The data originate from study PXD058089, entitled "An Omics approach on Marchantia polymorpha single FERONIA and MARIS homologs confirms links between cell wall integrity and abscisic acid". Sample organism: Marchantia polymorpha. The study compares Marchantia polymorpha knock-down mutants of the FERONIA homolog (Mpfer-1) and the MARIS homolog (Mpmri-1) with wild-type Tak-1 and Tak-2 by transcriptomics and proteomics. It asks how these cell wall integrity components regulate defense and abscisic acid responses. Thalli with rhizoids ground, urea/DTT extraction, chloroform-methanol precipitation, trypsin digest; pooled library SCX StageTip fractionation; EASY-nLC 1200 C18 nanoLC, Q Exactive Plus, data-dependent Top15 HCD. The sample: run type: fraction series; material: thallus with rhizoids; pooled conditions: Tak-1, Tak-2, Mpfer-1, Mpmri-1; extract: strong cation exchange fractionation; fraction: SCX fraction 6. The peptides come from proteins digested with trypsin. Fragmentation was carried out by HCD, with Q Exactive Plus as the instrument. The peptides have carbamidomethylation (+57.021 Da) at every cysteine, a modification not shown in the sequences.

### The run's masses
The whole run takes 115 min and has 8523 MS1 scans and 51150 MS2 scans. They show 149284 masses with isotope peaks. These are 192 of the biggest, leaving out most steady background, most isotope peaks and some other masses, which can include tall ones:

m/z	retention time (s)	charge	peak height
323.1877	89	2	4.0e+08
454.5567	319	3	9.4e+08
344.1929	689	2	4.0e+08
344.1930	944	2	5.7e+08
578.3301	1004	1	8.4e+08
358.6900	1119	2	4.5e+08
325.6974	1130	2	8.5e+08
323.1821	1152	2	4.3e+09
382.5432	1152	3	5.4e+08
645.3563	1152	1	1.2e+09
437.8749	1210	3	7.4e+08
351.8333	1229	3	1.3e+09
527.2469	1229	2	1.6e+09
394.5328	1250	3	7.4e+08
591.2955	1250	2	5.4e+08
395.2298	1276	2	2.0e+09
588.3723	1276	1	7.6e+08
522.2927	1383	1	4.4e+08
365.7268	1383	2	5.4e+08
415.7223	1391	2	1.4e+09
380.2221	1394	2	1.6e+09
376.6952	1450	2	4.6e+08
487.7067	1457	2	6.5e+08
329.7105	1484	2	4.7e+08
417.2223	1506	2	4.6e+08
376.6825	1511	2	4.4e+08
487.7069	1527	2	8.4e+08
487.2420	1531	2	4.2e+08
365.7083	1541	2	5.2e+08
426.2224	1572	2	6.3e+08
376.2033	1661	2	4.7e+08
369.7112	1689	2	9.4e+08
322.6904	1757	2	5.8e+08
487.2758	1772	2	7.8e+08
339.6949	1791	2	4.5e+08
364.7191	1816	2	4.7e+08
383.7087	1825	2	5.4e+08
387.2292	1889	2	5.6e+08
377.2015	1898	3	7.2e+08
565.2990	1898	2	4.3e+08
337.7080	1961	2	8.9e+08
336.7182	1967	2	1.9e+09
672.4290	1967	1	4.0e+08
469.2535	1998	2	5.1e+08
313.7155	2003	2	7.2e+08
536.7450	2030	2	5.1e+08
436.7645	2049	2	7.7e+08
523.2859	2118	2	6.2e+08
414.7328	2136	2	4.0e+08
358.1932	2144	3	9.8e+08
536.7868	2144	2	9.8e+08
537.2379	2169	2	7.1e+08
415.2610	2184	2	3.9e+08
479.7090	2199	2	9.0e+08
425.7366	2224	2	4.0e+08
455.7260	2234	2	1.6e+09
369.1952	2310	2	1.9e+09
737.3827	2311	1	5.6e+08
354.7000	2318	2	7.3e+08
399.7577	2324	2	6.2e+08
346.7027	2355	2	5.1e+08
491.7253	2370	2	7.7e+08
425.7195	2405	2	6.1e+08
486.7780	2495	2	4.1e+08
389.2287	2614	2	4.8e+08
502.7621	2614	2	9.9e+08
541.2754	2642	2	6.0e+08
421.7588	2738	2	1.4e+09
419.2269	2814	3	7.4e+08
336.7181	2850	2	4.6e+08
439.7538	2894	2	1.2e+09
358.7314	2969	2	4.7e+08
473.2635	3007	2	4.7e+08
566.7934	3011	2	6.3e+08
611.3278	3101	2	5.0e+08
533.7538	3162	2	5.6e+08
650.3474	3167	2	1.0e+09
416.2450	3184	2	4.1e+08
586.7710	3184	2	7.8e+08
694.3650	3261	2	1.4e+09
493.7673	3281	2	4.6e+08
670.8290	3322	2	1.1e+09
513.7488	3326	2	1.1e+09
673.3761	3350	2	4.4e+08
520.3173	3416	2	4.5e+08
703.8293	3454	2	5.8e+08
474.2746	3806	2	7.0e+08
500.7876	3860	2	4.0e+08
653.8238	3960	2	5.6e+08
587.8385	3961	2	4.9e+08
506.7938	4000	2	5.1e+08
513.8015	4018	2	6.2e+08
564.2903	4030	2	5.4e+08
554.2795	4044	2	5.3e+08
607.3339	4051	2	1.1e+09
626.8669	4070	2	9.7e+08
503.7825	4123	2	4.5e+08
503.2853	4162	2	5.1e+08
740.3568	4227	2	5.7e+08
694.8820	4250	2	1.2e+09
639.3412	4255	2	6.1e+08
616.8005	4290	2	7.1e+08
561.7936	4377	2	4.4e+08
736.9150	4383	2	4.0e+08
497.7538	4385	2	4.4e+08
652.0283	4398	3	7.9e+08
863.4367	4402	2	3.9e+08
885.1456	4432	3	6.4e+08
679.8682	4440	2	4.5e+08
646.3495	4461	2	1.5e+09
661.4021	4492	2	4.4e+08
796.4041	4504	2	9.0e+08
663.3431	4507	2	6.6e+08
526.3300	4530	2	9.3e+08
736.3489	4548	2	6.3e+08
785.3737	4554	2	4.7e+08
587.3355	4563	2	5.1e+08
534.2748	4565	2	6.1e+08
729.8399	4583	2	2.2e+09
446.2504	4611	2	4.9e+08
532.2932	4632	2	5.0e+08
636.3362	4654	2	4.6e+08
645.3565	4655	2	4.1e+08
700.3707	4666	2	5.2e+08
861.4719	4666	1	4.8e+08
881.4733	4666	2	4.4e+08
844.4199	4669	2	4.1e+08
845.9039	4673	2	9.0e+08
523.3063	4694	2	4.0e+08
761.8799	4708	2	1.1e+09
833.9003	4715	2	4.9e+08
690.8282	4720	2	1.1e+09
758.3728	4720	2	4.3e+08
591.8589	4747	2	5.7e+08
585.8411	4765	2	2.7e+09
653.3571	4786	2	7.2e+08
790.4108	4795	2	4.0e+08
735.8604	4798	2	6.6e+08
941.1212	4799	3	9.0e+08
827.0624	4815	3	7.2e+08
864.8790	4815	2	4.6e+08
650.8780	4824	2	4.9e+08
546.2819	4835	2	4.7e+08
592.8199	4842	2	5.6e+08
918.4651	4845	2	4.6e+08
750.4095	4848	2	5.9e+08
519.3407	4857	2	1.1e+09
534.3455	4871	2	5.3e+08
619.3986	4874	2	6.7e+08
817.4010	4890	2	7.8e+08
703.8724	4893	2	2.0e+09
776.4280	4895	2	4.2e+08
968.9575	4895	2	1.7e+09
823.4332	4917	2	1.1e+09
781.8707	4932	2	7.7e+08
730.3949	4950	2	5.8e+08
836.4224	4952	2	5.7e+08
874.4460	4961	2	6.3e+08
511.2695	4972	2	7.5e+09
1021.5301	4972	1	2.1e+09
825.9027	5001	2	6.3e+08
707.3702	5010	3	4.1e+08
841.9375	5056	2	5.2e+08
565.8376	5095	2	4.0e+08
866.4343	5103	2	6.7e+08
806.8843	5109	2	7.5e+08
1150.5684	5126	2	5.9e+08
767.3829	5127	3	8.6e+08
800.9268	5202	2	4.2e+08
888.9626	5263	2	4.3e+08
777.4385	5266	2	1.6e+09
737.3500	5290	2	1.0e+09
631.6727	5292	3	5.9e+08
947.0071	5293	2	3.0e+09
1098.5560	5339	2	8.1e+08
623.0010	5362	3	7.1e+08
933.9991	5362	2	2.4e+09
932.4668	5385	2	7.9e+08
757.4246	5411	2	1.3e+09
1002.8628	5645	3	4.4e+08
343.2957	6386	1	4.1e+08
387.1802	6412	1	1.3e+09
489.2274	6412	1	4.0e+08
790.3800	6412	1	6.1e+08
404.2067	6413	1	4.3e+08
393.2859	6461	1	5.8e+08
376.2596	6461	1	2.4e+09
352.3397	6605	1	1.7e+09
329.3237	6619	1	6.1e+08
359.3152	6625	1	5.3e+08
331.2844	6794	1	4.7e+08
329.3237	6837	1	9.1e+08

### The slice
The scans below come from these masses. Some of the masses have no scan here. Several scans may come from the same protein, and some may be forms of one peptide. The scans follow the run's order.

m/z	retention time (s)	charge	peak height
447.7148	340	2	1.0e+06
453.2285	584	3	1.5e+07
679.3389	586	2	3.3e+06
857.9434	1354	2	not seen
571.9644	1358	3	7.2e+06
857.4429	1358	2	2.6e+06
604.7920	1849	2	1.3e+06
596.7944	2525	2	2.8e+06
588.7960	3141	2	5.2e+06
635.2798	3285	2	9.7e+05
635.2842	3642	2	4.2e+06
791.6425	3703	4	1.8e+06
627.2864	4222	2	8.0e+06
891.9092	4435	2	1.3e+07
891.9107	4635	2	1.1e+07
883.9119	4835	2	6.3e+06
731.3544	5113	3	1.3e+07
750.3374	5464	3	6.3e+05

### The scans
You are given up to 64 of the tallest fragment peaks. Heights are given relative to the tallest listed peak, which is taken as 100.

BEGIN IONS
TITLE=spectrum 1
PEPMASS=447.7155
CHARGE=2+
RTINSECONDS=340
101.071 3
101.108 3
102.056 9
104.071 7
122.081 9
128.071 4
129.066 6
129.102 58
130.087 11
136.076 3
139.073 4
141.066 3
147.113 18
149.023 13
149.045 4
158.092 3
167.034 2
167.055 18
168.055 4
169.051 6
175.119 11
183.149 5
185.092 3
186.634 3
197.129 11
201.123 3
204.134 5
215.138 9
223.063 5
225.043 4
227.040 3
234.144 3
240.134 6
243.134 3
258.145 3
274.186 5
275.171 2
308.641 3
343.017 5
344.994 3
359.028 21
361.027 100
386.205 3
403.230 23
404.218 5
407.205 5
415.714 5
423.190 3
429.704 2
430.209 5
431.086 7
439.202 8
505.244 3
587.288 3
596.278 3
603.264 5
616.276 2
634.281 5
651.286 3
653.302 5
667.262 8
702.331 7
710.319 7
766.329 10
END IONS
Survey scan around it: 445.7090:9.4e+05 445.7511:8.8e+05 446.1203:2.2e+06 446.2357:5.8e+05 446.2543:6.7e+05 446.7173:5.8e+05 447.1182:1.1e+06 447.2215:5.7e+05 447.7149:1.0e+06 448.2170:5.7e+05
Top hit: KVEDM[+15.9949]EK - 90%
Protein: Translation initiation factor IF-2, chloroplastic (AXG93_2189s1110, A0A176WQT9)
Annotation: y1-H2O 129.10, y1 147.11, y1-NH3 130.09, y6 766.33, E immonium 102.06, prec-NH3++ 439.20, y5 667.26, y6-CH4SO 702.33, prec-CH4SO++ 415.71, y5-CH4SO 603.26, y3 423.19, a1 101.11, y2-H2O 258.15

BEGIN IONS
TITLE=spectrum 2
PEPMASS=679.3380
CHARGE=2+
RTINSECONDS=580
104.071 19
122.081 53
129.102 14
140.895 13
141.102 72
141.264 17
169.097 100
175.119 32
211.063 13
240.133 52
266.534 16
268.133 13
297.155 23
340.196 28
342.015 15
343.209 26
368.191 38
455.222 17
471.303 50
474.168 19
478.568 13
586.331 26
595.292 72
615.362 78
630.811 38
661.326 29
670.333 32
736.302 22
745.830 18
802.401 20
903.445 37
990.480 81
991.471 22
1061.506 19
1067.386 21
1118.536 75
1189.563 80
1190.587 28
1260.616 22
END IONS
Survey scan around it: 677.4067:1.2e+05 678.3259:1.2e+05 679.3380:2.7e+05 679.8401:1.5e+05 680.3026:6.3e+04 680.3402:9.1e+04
Top hit: PAAGASTTDDKPAR - 99%
Protein: Translation initiation factor IF-2, chloroplastic (AXG93_2189s1110, A0A176WQT9)
Annotation: b2 169.10, y9 990.48, y12 1189.56, y11 1118.54, y12++ 595.29, a2 141.10, b3 240.13, y4 471.30, y13++ 630.81, b5 368.19, y8 903.45, y1 175.12, prec-H2O++ 670.33, a5 340.20, y3 343.21, y5 586.33, b4 297.16, y13 1260.62, y7 802.40, y10 1061.51, b6 455.22

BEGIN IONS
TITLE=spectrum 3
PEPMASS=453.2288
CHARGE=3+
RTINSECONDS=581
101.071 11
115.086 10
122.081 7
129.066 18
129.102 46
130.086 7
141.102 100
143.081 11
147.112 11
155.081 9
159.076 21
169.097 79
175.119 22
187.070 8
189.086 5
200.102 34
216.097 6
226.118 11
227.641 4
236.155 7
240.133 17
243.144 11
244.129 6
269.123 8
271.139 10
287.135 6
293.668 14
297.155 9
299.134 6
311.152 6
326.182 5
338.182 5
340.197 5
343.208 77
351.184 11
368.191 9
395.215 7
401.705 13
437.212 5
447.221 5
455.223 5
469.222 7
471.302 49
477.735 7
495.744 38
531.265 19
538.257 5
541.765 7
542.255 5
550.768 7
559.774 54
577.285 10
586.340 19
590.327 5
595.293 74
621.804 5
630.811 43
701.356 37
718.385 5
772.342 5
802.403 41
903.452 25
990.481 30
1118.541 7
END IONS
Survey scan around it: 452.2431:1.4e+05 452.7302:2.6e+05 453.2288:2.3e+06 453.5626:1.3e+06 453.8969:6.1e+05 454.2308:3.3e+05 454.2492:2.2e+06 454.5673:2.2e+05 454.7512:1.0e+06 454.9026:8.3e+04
The same neutral mass as scan 2, in a different charge state and at about the same time. Recurring here: scan 2's y3, y4, y7, y8, y9, y11, y12++ and y13++.
Top hit: PAAGASTTDDKPAR - 99%
Protein: Translation initiation factor IF-2, chloroplastic (AXG93_2189s1110, A0A176WQT9)
Annotation: a2 141.10, b2 169.10, y3 343.21, y12++ 595.29, y11++ 559.77, y4 471.30, y13++ 630.81, y7 802.40, y9++ 495.74, y6 701.36, int(AAG) 200.10, y9 990.48, y8 903.45, y1 175.12, int(AS) 159.08, y10++ 531.27, int(AG) 129.07, b3 240.13, y5++ 293.67, y7++ 401.71, y6++ 351.18, int(AG-CO) 101.07, int(AA) 143.08, int(AAGA) 271.14, int(AA-CO) 115.09, b5 368.19, b4 297.16, y11-H2O++ 550.77, y11 1118.54, y4++ 236.16, int(DK) 244.13, int(AGAS) 287.14, int(GAS) 216.10, b7-H2O 538.26, b9 772.34, int(ST) 189.09, b6 455.22, prec-H2O+++ 447.22, y13-H2O++ 621.80, y3-NH3 326.18, b6-H2O 437.21, a5 340.20, y4-NH3++ 227.64

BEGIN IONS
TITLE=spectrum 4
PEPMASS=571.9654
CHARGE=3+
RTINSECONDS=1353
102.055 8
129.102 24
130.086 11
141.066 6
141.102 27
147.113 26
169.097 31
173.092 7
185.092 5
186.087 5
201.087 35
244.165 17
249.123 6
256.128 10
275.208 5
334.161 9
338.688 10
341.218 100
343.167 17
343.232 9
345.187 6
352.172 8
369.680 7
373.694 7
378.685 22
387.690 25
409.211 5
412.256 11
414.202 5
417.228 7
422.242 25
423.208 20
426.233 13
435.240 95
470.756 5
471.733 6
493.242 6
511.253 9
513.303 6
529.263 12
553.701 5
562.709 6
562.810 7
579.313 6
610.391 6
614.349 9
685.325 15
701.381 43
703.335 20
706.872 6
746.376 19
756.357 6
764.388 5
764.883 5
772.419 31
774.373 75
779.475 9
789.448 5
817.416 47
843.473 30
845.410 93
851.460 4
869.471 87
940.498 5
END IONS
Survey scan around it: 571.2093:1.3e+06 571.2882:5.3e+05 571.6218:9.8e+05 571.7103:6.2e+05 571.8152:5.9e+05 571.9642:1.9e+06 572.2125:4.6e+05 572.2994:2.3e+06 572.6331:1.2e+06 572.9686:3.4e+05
Top hit: TSRPSSSAAPASTTAPPK - 99%
Protein: Translation initiation factor IF-2, chloroplastic (AXG93_2189s1110, A0A176WQT9)
Annotation: y3 341.22, y9++ 435.24, b9 845.41, y9 869.47, b8 774.37, a9 817.42, y7 701.38, y8 772.42, int(AP) 169.10, int(AP-CO) 141.10, y1 147.11, b8++ 387.69, y1-H2O 129.10, b8-H2O++ 378.69, b7 703.34, b9++ 423.21, a8 746.38, b7-H2O++ 343.17, y2 244.17, b7-H2O 685.33, y9-H2O++ 426.23, int(PASTTA) 529.26, y4 412.26, y1-NH3 130.09, int(PAS) 256.13, y6 614.35, b7++ 352.17, int(TA) 173.09, b10++ 471.73, b3 345.19, y5 513.30, b8-H2O 756.36, int(PS) 185.09, b9-H2O++ 414.20, y10++ 470.76, y9-H2O 851.46

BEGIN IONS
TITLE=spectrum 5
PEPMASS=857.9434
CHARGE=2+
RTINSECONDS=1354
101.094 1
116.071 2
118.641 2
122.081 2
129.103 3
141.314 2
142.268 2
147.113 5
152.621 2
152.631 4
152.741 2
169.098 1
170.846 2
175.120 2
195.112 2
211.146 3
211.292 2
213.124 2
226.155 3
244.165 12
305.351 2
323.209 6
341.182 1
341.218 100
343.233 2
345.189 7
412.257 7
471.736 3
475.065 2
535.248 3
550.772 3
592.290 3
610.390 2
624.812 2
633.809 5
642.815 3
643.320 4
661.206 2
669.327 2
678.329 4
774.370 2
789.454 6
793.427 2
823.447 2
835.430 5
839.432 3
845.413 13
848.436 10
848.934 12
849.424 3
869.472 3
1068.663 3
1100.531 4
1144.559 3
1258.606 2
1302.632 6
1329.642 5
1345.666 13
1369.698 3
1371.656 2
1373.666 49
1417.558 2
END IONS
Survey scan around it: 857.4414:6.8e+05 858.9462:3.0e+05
Top hit: TSRPSSSAAPASTTAPPK picked at isotope +1 - 99%
Protein: Translation initiation factor IF-2, chloroplastic (AXG93_2189s1110, A0A176WQT9)
Annotation: y3 341.22, b15 1373.67, b9 845.41, a15 1345.67, y2 244.17, prec-NH3++ 848.93, prec-H2O++ 848.44, y4 412.26, b3 345.19, b14 1302.63, y3-H2O 323.21, y1 147.11, b12 1100.53, b15-H2O++ 678.33, b14-H2O++ isotope 643.32, b12++ 550.77, b14-H2O++ 642.82, b13-H2O++ 592.29, y9 869.47, y15 1369.70, b10++ 471.74, y2-H2O 226.16, y1-H2O 129.10, b8 774.37, int(PP) 195.11, int(AP) 169.10

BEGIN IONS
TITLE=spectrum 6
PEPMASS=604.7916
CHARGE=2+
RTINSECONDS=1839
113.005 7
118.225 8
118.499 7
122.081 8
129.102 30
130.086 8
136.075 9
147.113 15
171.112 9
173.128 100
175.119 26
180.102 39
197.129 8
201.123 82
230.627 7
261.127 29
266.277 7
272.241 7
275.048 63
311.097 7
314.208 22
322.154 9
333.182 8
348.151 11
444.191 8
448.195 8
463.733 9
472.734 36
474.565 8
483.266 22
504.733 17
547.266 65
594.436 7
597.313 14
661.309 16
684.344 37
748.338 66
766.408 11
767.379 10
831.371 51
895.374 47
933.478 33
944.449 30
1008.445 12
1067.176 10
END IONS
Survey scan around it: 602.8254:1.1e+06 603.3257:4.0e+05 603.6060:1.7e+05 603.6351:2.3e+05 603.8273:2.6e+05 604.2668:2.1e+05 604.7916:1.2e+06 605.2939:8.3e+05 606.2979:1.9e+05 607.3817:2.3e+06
Top hit: SIIM[+15.9949]SNPQM[+15.9949]R - 99%
Protein: Uncharacterized protein (AXG93_638s1360, A0A176W543)
Annotation: a2 173.13, b2 201.12, y6 748.34, y4 547.27, y7-CH4SO 831.37, y7 895.37, y6-CH4SO 684.34, y8-CH4SO++ 472.73, int(IM[+15.9949]) 261.13, y1 175.12, b3 314.21, y4-CH4SO 483.27, y8++ 504.73, y5 661.31, y5-CH4SO 597.31, y2 322.15, y7++ 448.20

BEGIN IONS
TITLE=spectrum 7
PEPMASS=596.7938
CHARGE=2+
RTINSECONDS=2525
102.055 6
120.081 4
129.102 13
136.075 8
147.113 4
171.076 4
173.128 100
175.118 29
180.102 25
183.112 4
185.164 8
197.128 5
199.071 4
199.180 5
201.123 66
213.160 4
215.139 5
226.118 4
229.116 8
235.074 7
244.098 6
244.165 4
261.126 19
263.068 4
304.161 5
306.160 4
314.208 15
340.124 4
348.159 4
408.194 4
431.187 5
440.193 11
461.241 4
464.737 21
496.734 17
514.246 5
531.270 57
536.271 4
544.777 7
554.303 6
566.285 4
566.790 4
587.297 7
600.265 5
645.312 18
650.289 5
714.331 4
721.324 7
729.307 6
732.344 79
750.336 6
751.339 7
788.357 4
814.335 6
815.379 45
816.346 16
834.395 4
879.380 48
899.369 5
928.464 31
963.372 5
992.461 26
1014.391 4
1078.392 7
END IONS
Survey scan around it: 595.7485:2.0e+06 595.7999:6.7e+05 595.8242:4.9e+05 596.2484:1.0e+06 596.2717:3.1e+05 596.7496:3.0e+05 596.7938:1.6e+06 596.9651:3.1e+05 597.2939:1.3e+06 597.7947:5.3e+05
Relative to scan 6, this peptide measures about 16.00 Da lighter. Shared peaks include that scan's b2, b3 and y1. Shifted by that mass: that scan's y2 to 306.16, y4 to 531.27, y5 to 645.31, y6 to 732.34, y7 to 879.38.
Top hit: SIIM[+15.9949]SNPQMR - 99%
Protein: Uncharacterized protein (AXG93_638s1360, A0A176W543)
Annotation: a2 173.13, y6 732.34, b2 201.12, y4 531.27, y7 879.38, y7-CH4SO 815.38, y8-CH4SO 928.46, y1 175.12, y8 992.46, y8-CH4SO++ 464.74, int(IM[+15.9949]) 261.13, y5 645.31, y8++ 496.73, b3 314.21, y7++ 440.19, int(M[+15.9949]S) 235.07, y4-NH3 514.25, y7-H2O++ 431.19, b2-H2O 183.11, int(IM[+15.9949]S) 348.16, b4 461.24, y2 306.16, y6-H2O 714.33, int(PQ) 226.12, y7-CH4SO++ 408.19

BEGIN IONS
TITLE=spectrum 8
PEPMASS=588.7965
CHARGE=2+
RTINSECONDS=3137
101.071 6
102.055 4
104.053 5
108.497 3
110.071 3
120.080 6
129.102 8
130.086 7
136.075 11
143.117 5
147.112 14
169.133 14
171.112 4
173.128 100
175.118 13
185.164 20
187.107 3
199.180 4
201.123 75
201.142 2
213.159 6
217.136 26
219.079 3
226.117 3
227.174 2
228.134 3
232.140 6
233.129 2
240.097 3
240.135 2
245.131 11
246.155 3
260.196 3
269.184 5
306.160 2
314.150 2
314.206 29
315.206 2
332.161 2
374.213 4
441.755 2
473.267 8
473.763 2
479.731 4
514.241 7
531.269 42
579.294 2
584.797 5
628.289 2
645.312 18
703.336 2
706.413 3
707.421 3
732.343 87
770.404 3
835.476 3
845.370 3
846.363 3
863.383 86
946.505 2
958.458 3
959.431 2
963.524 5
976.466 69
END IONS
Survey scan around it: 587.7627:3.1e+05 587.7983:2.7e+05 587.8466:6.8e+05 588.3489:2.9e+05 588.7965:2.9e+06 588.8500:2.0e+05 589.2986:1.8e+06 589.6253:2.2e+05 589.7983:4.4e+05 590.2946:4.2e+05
Relative to scan 7, the neutral mass is about 15.99 Da lighter. The peaks in common include scan 7's b2, b3, y1, y2, y4, y5 and y6. Moved by the same mass: scan 7's y7 to 863.38, y8 to 976.47.
Top hit: SIIMSNPQMR - 99%
Protein: Uncharacterized protein (AXG93_638s1360, A0A176W543)
Annotation: a2 173.13, y6 732.34, y7 863.38, b2 201.12, y8 976.47, y4 531.27, b3 314.21, int(IM-CO) 217.14, y5 645.31, y1 175.12, int(IM) 245.13, y4-NH3 514.24, Q immonium 101.07, M immonium 104.05, y8-H2O++ 479.73, int(II-CO) 199.18, y7-NH3 846.36, int(PQ) 226.12, y7-H2O 845.37, int(MS) 219.08, y8-H2O 958.46, int(IMS-H2O) 314.15, y8-NH3 959.43, y2 306.16, y5-NH3 628.29, int(IMS) 332.16, int(II) 227.17

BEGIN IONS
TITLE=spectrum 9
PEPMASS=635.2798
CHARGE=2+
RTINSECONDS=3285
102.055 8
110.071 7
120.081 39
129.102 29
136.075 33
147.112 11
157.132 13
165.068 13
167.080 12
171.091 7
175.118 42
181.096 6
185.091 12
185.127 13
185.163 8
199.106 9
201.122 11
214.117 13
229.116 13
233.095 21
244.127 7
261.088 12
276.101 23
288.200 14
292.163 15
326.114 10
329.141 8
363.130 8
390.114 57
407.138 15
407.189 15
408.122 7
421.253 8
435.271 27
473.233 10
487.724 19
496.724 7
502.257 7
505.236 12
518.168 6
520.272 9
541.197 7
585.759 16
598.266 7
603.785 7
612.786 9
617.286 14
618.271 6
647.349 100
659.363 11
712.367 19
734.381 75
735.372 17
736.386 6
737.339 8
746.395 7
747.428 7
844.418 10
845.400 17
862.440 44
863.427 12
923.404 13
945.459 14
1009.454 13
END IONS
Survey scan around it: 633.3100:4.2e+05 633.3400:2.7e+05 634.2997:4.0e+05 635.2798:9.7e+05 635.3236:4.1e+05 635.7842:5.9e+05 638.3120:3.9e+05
Top hit: EMM[+15.9949]QSPDFIR - 90%
Protein: Uncharacterized protein (AXG93_638s1360, A0A176W543)
Annotation: y5 647.35, y6 734.38, b3-H2O 390.11, y7 862.44, y1 175.12, F immonium 120.08, y3 435.27, int(M[+15.9949]Q) 276.10, a2 233.10, y7-NH3 845.40, int(MM[+15.9949]Q) 407.14, y2 288.20, int(SP) 185.09, b2 261.09, int(SP-H2O) 167.08, y8++ 505.24, y7-H2O 844.42, a1 102.06, int(M[+15.9949]QS) 363.13, y8-NH3++ 496.72, b3 408.12, b4-H2O 518.17

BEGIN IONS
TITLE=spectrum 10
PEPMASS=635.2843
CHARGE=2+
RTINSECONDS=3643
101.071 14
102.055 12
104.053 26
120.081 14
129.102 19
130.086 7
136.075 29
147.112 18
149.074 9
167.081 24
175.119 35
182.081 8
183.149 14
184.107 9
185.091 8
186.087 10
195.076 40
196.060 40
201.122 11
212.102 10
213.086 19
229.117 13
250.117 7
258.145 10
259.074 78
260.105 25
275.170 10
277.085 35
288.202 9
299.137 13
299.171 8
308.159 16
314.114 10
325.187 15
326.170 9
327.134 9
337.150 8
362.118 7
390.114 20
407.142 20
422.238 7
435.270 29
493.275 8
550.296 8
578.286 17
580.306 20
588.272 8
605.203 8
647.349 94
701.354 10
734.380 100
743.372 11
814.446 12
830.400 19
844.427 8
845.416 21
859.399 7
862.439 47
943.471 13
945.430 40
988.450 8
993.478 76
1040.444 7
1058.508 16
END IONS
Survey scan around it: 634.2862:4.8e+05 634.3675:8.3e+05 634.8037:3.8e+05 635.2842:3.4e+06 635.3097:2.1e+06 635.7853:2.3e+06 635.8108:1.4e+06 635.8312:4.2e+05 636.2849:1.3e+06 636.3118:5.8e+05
The same precursor as scan 9, but 6 min later. A modification may sit on another residue here, which would move the fragments between the two sites. Recurring here: scan 9's y1, y2, y3, y5, y6 and y7.
Top hit: EM[+15.9949]MQSPDFIR - 99%
Protein: Uncharacterized protein (AXG93_638s1360, A0A176W543)
Annotation: y6 734.38, y5 647.35, b2-H2O 259.07, y8 993.48, y7 862.44, y1 175.12, b2 277.09, y3 435.27, M immonium 104.05, int(MQ) 260.11, int(SP-H2O) 167.08, y7-NH3 845.42, b3-H2O 390.11, int(M[+15.9949]MQ) 407.14, b2-CH4SO 213.09, Q immonium 101.07, F immonium 120.08, a1 102.06, y2 288.20, y4 550.30, y7-H2O 844.43, b5-H2O 605.20, int(SP) 185.09

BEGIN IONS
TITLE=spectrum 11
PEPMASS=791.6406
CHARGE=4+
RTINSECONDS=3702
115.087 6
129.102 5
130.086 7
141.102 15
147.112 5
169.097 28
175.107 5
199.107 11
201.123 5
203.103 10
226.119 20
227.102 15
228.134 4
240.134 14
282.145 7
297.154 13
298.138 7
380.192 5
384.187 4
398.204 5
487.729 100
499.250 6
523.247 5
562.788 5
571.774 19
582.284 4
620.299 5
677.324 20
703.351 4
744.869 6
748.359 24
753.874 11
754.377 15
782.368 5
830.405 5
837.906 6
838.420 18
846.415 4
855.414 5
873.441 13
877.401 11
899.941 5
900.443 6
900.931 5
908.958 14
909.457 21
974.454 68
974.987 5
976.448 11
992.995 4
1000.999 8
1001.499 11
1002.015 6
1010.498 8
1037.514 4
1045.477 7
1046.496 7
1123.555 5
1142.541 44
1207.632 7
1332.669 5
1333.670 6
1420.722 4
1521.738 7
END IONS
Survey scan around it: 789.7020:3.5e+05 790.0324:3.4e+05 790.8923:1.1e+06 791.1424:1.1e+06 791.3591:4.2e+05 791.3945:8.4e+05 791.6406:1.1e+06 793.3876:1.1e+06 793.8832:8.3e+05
Top hit: TTPQATSPQ[+0.9840]AWRPGQTPAAAPAPEAGQETSR picked at isotope +2 - 45%; else TTPQATSPQAWRPGQ[+0.9840]TPAAAPAPEAGQETSR picked at isotope +2 - 40%; else something unlisted - 15%
Protein: Translation initiation factor IF-2, chloroplastic (AXG93_2189s1110, A0A176WQT9)
Annotation for the first candidate: y9++ 487.73, y9 974.45, y11 1142.54, int(PA) 169.10, y7 748.36, int(PQ) 226.12, y6 677.32, y11++ 571.77, int(PA-CO) 141.10, int(PQ[+0.9840]) 227.10, int(PAA) 240.13, int(PQA) 297.15, b20-H2O++ 1001.50, int(TP) 199.11, y8 877.40, b2 203.10, b20++ 1010.50, b3-H2O 282.15, int(PQ[+0.9840]A) 298.14, y30-H2O++ 1521.74, b5 499.25, b19++ 974.99, a2 175.11, b16++ 855.41, int(TPQA) 398.20, y10++ 523.25, y5 620.30, b13-H2O++ 703.35, int(PGQT) 384.19, b16-H2O++ 846.42, b6-H2O 582.28

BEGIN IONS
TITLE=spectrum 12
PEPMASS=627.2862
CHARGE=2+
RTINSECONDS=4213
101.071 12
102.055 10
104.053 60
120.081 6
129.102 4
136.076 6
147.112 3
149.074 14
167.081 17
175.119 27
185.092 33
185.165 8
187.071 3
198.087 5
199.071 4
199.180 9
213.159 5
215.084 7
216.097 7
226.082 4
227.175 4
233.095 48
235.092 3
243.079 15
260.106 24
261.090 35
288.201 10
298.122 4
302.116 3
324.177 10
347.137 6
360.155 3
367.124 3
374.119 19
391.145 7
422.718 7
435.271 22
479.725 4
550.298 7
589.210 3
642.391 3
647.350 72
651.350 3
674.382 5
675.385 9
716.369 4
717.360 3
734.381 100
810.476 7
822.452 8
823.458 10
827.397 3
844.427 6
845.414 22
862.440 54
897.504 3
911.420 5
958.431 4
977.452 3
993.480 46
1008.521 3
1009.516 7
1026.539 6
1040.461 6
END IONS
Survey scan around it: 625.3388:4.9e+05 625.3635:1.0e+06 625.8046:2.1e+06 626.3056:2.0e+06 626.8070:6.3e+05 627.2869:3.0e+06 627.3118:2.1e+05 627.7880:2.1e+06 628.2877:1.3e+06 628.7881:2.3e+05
Relative to scan 9, this peptide measures about 15.99 Da lighter. Shared peaks include scan 9's b2, y1, y2, y3, y5, y6 and y7.
Top hit: EMMQSPDFIR - 99%
Protein: Uncharacterized protein (AXG93_638s1360, A0A176W543)
Annotation: y6 734.38, y5 647.35, M immonium 104.05, y7 862.44, a2 233.10, y8 993.48, b2 261.09, int(SP) 185.09, y1 175.12, int(MQ) 260.11, y7-NH3 845.41, y3 435.27, b3-H2O 374.12, int(SP-H2O) 167.08, b2-H2O 243.08, Q immonium 101.07, y5++ 324.18, a1 102.06, y2 288.20, int(MMQ) 391.15, y7-H2O++ 422.72, int(QS) 216.10, y4 550.30, F immonium 120.08, int(MQS) 347.14, y7-H2O 844.43, int(QS-H2O) 198.09, y6-H2O 716.37, b5-H2O 589.21, int(PDF) 360.16, y6-NH3 717.36

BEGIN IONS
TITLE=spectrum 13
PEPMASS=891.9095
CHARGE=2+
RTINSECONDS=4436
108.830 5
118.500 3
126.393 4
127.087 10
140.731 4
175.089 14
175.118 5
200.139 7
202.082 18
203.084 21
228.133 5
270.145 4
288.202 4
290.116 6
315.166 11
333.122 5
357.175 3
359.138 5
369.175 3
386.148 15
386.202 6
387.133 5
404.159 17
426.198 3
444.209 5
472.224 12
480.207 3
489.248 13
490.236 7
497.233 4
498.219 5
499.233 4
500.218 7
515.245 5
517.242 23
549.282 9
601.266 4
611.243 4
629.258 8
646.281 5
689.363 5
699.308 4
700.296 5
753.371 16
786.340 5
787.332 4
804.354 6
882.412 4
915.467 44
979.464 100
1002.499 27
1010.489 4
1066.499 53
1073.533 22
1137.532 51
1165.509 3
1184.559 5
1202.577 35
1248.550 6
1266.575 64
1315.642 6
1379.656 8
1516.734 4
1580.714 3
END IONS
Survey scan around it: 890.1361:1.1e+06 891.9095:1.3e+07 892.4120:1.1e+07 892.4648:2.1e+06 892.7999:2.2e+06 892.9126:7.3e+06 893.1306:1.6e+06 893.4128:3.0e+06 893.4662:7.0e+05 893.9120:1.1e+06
Top hit: AMSNIEASPEGFNM[+15.9949]LR - 99%
Protein: Uncharacterized protein (AXG93_638s1360, A0A176W543)
Annotation: y8 979.46, y11 1266.58, y9 1066.50, y10 1137.53, y8-CH4SO 915.47, y11-CH4SO 1202.58, y9-CH4SO 1002.50, b5 517.24, y10-CH4SO 1073.53, b2 203.08, int(SN) 202.08, b4 404.16, y6 753.37, b4-H2O 386.15, a2 175.09, a5 489.25, int(SNI) 315.17, y4 549.28, b6-NH3 629.26, y12 1379.66, b5-NH3 500.22, int(NI-CO) 200.14, y8++ 490.24, b8 804.35, b3 290.12, y1 175.12, int(MSN) 333.12, b6 646.28, int(NI) 228.13, int(SNIE) 444.21, b7-NH3 700.30, b8-H2O 786.34, b4-NH3 387.13, b7-H2O 699.31, y2 288.20, y7 882.41, b5-H2O 499.23, y14-CH4SO 1516.73, b8-NH3 787.33, int(NIE) 357.18

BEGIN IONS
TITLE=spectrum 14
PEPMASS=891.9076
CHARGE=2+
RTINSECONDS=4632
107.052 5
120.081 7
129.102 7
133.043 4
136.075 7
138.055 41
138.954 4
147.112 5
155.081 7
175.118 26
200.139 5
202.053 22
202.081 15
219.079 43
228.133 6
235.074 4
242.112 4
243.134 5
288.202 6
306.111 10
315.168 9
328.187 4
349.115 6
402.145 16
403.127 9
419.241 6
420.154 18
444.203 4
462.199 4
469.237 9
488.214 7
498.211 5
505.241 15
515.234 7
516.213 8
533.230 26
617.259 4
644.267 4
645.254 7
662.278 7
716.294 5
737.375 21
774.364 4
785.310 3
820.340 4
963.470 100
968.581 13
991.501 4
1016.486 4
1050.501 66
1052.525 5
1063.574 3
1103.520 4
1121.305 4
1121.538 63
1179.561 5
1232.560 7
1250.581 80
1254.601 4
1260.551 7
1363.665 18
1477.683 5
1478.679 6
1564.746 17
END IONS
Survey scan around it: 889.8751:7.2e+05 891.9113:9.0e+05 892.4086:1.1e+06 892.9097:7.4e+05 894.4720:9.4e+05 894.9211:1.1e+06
Top hit: AM[+15.9949]SNIEASPEGFNMLR - 99%
Protein: Uncharacterized protein (AXG93_638s1360, A0A176W543)
Annotation: y8 963.47, y11 1250.58, y9 1050.50, y10 1121.54, b2 219.08, y1 175.12, y6 737.38, y12 1363.67, b4 420.15, y14 1564.75, b4-H2O 402.15, int(SN) 202.08, b3 306.11, int(SNI) 315.17, b5-CH4SO 469.24, b4-NH3 403.13, b5-NH3 516.21, F immonium 120.08, y11-H2O 1232.56, b6 662.28, b6-NH3 645.25, b2-CH4SO 155.08, int(NI) 228.13, y3 419.24, int(M[+15.9949]SN) 349.12, y2 288.20, b7-NH3 716.29, int(IE) 243.13, int(NI-CO) 200.14, b3-CH4SO 242.11, y10-H2O 1103.52, int(M[+15.9949]S) 235.07, int(M[+15.9949]SNI) 462.20, b8 820.34, b6-H2O 644.27, y14-NH3++ 774.36

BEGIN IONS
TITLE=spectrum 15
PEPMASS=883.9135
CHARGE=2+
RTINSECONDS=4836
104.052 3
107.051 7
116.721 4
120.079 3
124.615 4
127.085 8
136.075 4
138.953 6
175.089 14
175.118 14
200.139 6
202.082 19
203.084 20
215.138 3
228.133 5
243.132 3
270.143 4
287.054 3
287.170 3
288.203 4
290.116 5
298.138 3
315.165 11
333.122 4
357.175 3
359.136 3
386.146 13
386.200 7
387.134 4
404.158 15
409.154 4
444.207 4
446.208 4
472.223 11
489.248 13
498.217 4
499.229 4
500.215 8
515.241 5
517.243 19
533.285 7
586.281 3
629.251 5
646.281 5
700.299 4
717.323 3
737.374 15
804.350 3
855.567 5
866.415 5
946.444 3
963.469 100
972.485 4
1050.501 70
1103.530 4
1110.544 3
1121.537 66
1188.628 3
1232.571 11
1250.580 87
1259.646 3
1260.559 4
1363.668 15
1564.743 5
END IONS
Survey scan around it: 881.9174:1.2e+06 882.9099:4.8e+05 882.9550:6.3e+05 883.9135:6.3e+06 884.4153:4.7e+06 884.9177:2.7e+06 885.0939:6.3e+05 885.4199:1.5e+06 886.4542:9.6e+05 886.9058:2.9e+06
Relative to scan 14, this peptide measures about 15.99 Da lighter. Recurring here: that scan's y2, y6, y8, y9, y10, y11, y12 and y14. Moved by the same mass: scan 14's b2 to 203.08, b3 to 290.12, b4 to 404.16, b6 to 646.28, b8 to 804.35.
Top hit: AMSNIEASPEGFNMLR - 99%
Protein: Uncharacterized protein (AXG93_638s1360, A0A176W543)
Annotation: y8 963.47, y11 1250.58, y9 1050.50, y10 1121.54, b2 203.08, b5 517.24, int(SN) 202.08, b4 404.16, y6 737.37, y12 1363.67, a2 175.09, y1 175.12, a5 489.25, b4-H2O 386.15, int(SNI) 315.17, y11-H2O 1232.57, b5-NH3 500.22, y4 533.29, int(NI-CO) 200.14, y14 1564.74, b6 646.28, b3 290.12, int(NI) 228.13, y7 866.42, int(MSN) 333.12, int(SNIE) 444.21, y2 288.20, b4-NH3 387.13, y10-H2O 1103.53, b7-NH3 700.30, b5-H2O 499.23, int(MSNI) 446.21, y8-NH3 946.44, int(NIE) 357.18, int(IE) 243.13, F immonium 120.08, b7 717.32, M immonium 104.05, b8 804.35, int(IE-CO) 215.14

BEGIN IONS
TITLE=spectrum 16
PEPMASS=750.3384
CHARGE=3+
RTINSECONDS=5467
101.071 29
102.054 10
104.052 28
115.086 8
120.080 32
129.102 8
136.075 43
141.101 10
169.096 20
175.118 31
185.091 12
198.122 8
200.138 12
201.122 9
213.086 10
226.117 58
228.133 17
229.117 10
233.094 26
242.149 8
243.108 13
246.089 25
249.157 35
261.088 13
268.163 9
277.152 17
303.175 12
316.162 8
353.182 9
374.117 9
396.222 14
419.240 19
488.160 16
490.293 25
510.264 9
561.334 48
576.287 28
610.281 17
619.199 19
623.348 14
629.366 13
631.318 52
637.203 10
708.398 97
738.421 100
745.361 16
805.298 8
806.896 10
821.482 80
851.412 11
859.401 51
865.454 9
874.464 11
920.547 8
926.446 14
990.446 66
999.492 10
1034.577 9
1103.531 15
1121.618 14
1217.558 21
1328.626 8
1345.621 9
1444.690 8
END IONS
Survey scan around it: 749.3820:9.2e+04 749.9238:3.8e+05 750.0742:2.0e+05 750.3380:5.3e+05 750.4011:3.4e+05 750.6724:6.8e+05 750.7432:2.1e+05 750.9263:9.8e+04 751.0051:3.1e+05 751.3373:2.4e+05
Top hit: EMMNMPAVQNLMNNPDLMR - 99%
Protein: Uncharacterized protein (AXG93_638s1360, A0A176W543)
Annotation: y8 990.45, y5 631.32, y7 859.40, y1 175.12, Q immonium 101.07, M immonium 104.05, a2 233.09, y10 1217.56, b5-H2O 619.20, y3 419.24, y6 745.36, b4-H2O 488.16, y9 1103.53, int(PAVQ) 396.22, int(PAVQNL) 623.35, b2 261.09, y14++ 806.90, b5 637.20, a1 102.05, int(PAVQN) 510.26, y11 1345.62, int(PAV) 268.16, b3-H2O 374.12, y12 1444.69, y5++ 316.16, b7 805.30
Probable co-eluting peptide: LYPQPDATLQSNVLFATTLR, 3+, precursor 750.07. Ions: b2 277.15, y4 490.29, y5 561.33, y6 708.40, y7 821.48, y8 920.55, y10 1121.62

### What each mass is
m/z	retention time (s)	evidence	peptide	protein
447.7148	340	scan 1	KVEDM[+15.9949]EK	Translation initiation factor IF-2, chloroplastic (A0A176WQT9)
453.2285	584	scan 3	PAAGASTTDDKPAR	Translation initiation factor IF-2, chloroplastic (A0A176WQT9)
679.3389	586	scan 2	PAAGASTTDDKPAR	Translation initiation factor IF-2, chloroplastic (A0A176WQT9)
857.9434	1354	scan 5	TSRPSSSAAPASTTAPPK picked at isotope +1	Translation initiation factor IF-2, chloroplastic (A0A176WQT9)
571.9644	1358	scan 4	TSRPSSSAAPASTTAPPK	Translation initiation factor IF-2, chloroplastic (A0A176WQT9)
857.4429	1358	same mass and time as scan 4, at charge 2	TSRPSSSAAPASTTAPPK	Translation initiation factor IF-2, chloroplastic (A0A176WQT9)
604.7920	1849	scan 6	SIIM[+15.9949]SNPQM[+15.9949]R	Uncharacterized protein (A0A176W543)
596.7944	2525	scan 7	SIIM[+15.9949]SNPQMR	Uncharacterized protein (A0A176W543)
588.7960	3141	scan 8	SIIMSNPQMR	Uncharacterized protein (A0A176W543)
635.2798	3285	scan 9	EMM[+15.9949]QSPDFIR	Uncharacterized protein (A0A176W543)
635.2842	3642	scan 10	EM[+15.9949]MQSPDFIR	Uncharacterized protein (A0A176W543)
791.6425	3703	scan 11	TTPQATSPQ[+0.9840]AWRPGQTPAAAPAPEAGQETSR picked at isotope +2 (uncertain)	Translation initiation factor IF-2, chloroplastic (A0A176WQT9)
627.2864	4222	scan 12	EMMQSPDFIR	Uncharacterized protein (A0A176W543)
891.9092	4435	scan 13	AMSNIEASPEGFNM[+15.9949]LR	Uncharacterized protein (A0A176W543)
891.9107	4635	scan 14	AM[+15.9949]SNIEASPEGFNMLR	Uncharacterized protein (A0A176W543)
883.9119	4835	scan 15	AMSNIEASPEGFNMLR	Uncharacterized protein (A0A176W543)
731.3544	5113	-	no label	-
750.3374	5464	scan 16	EMMNMPAVQNLMNNPDLMR	Uncharacterized protein (A0A176W543)

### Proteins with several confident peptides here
- Scans 1, 2, 3, 4, 5 and 11: 4 peptides of Translation initiation factor IF-2, chloroplastic (AXG93_2189s1110, A0A176WQT9). These scans cover residues 251-257, 280-310, 341-354 and 368-385 of its 1081 residues.
- Scans 6, 7, 8, 9, 10, 12, 13, 14, 15 and 16: 4 peptides of Uncharacterized protein (AXG93_638s1360, A0A176W543). These scans cover residues 185-213, 255-270 and 486-495 of its 614 residues.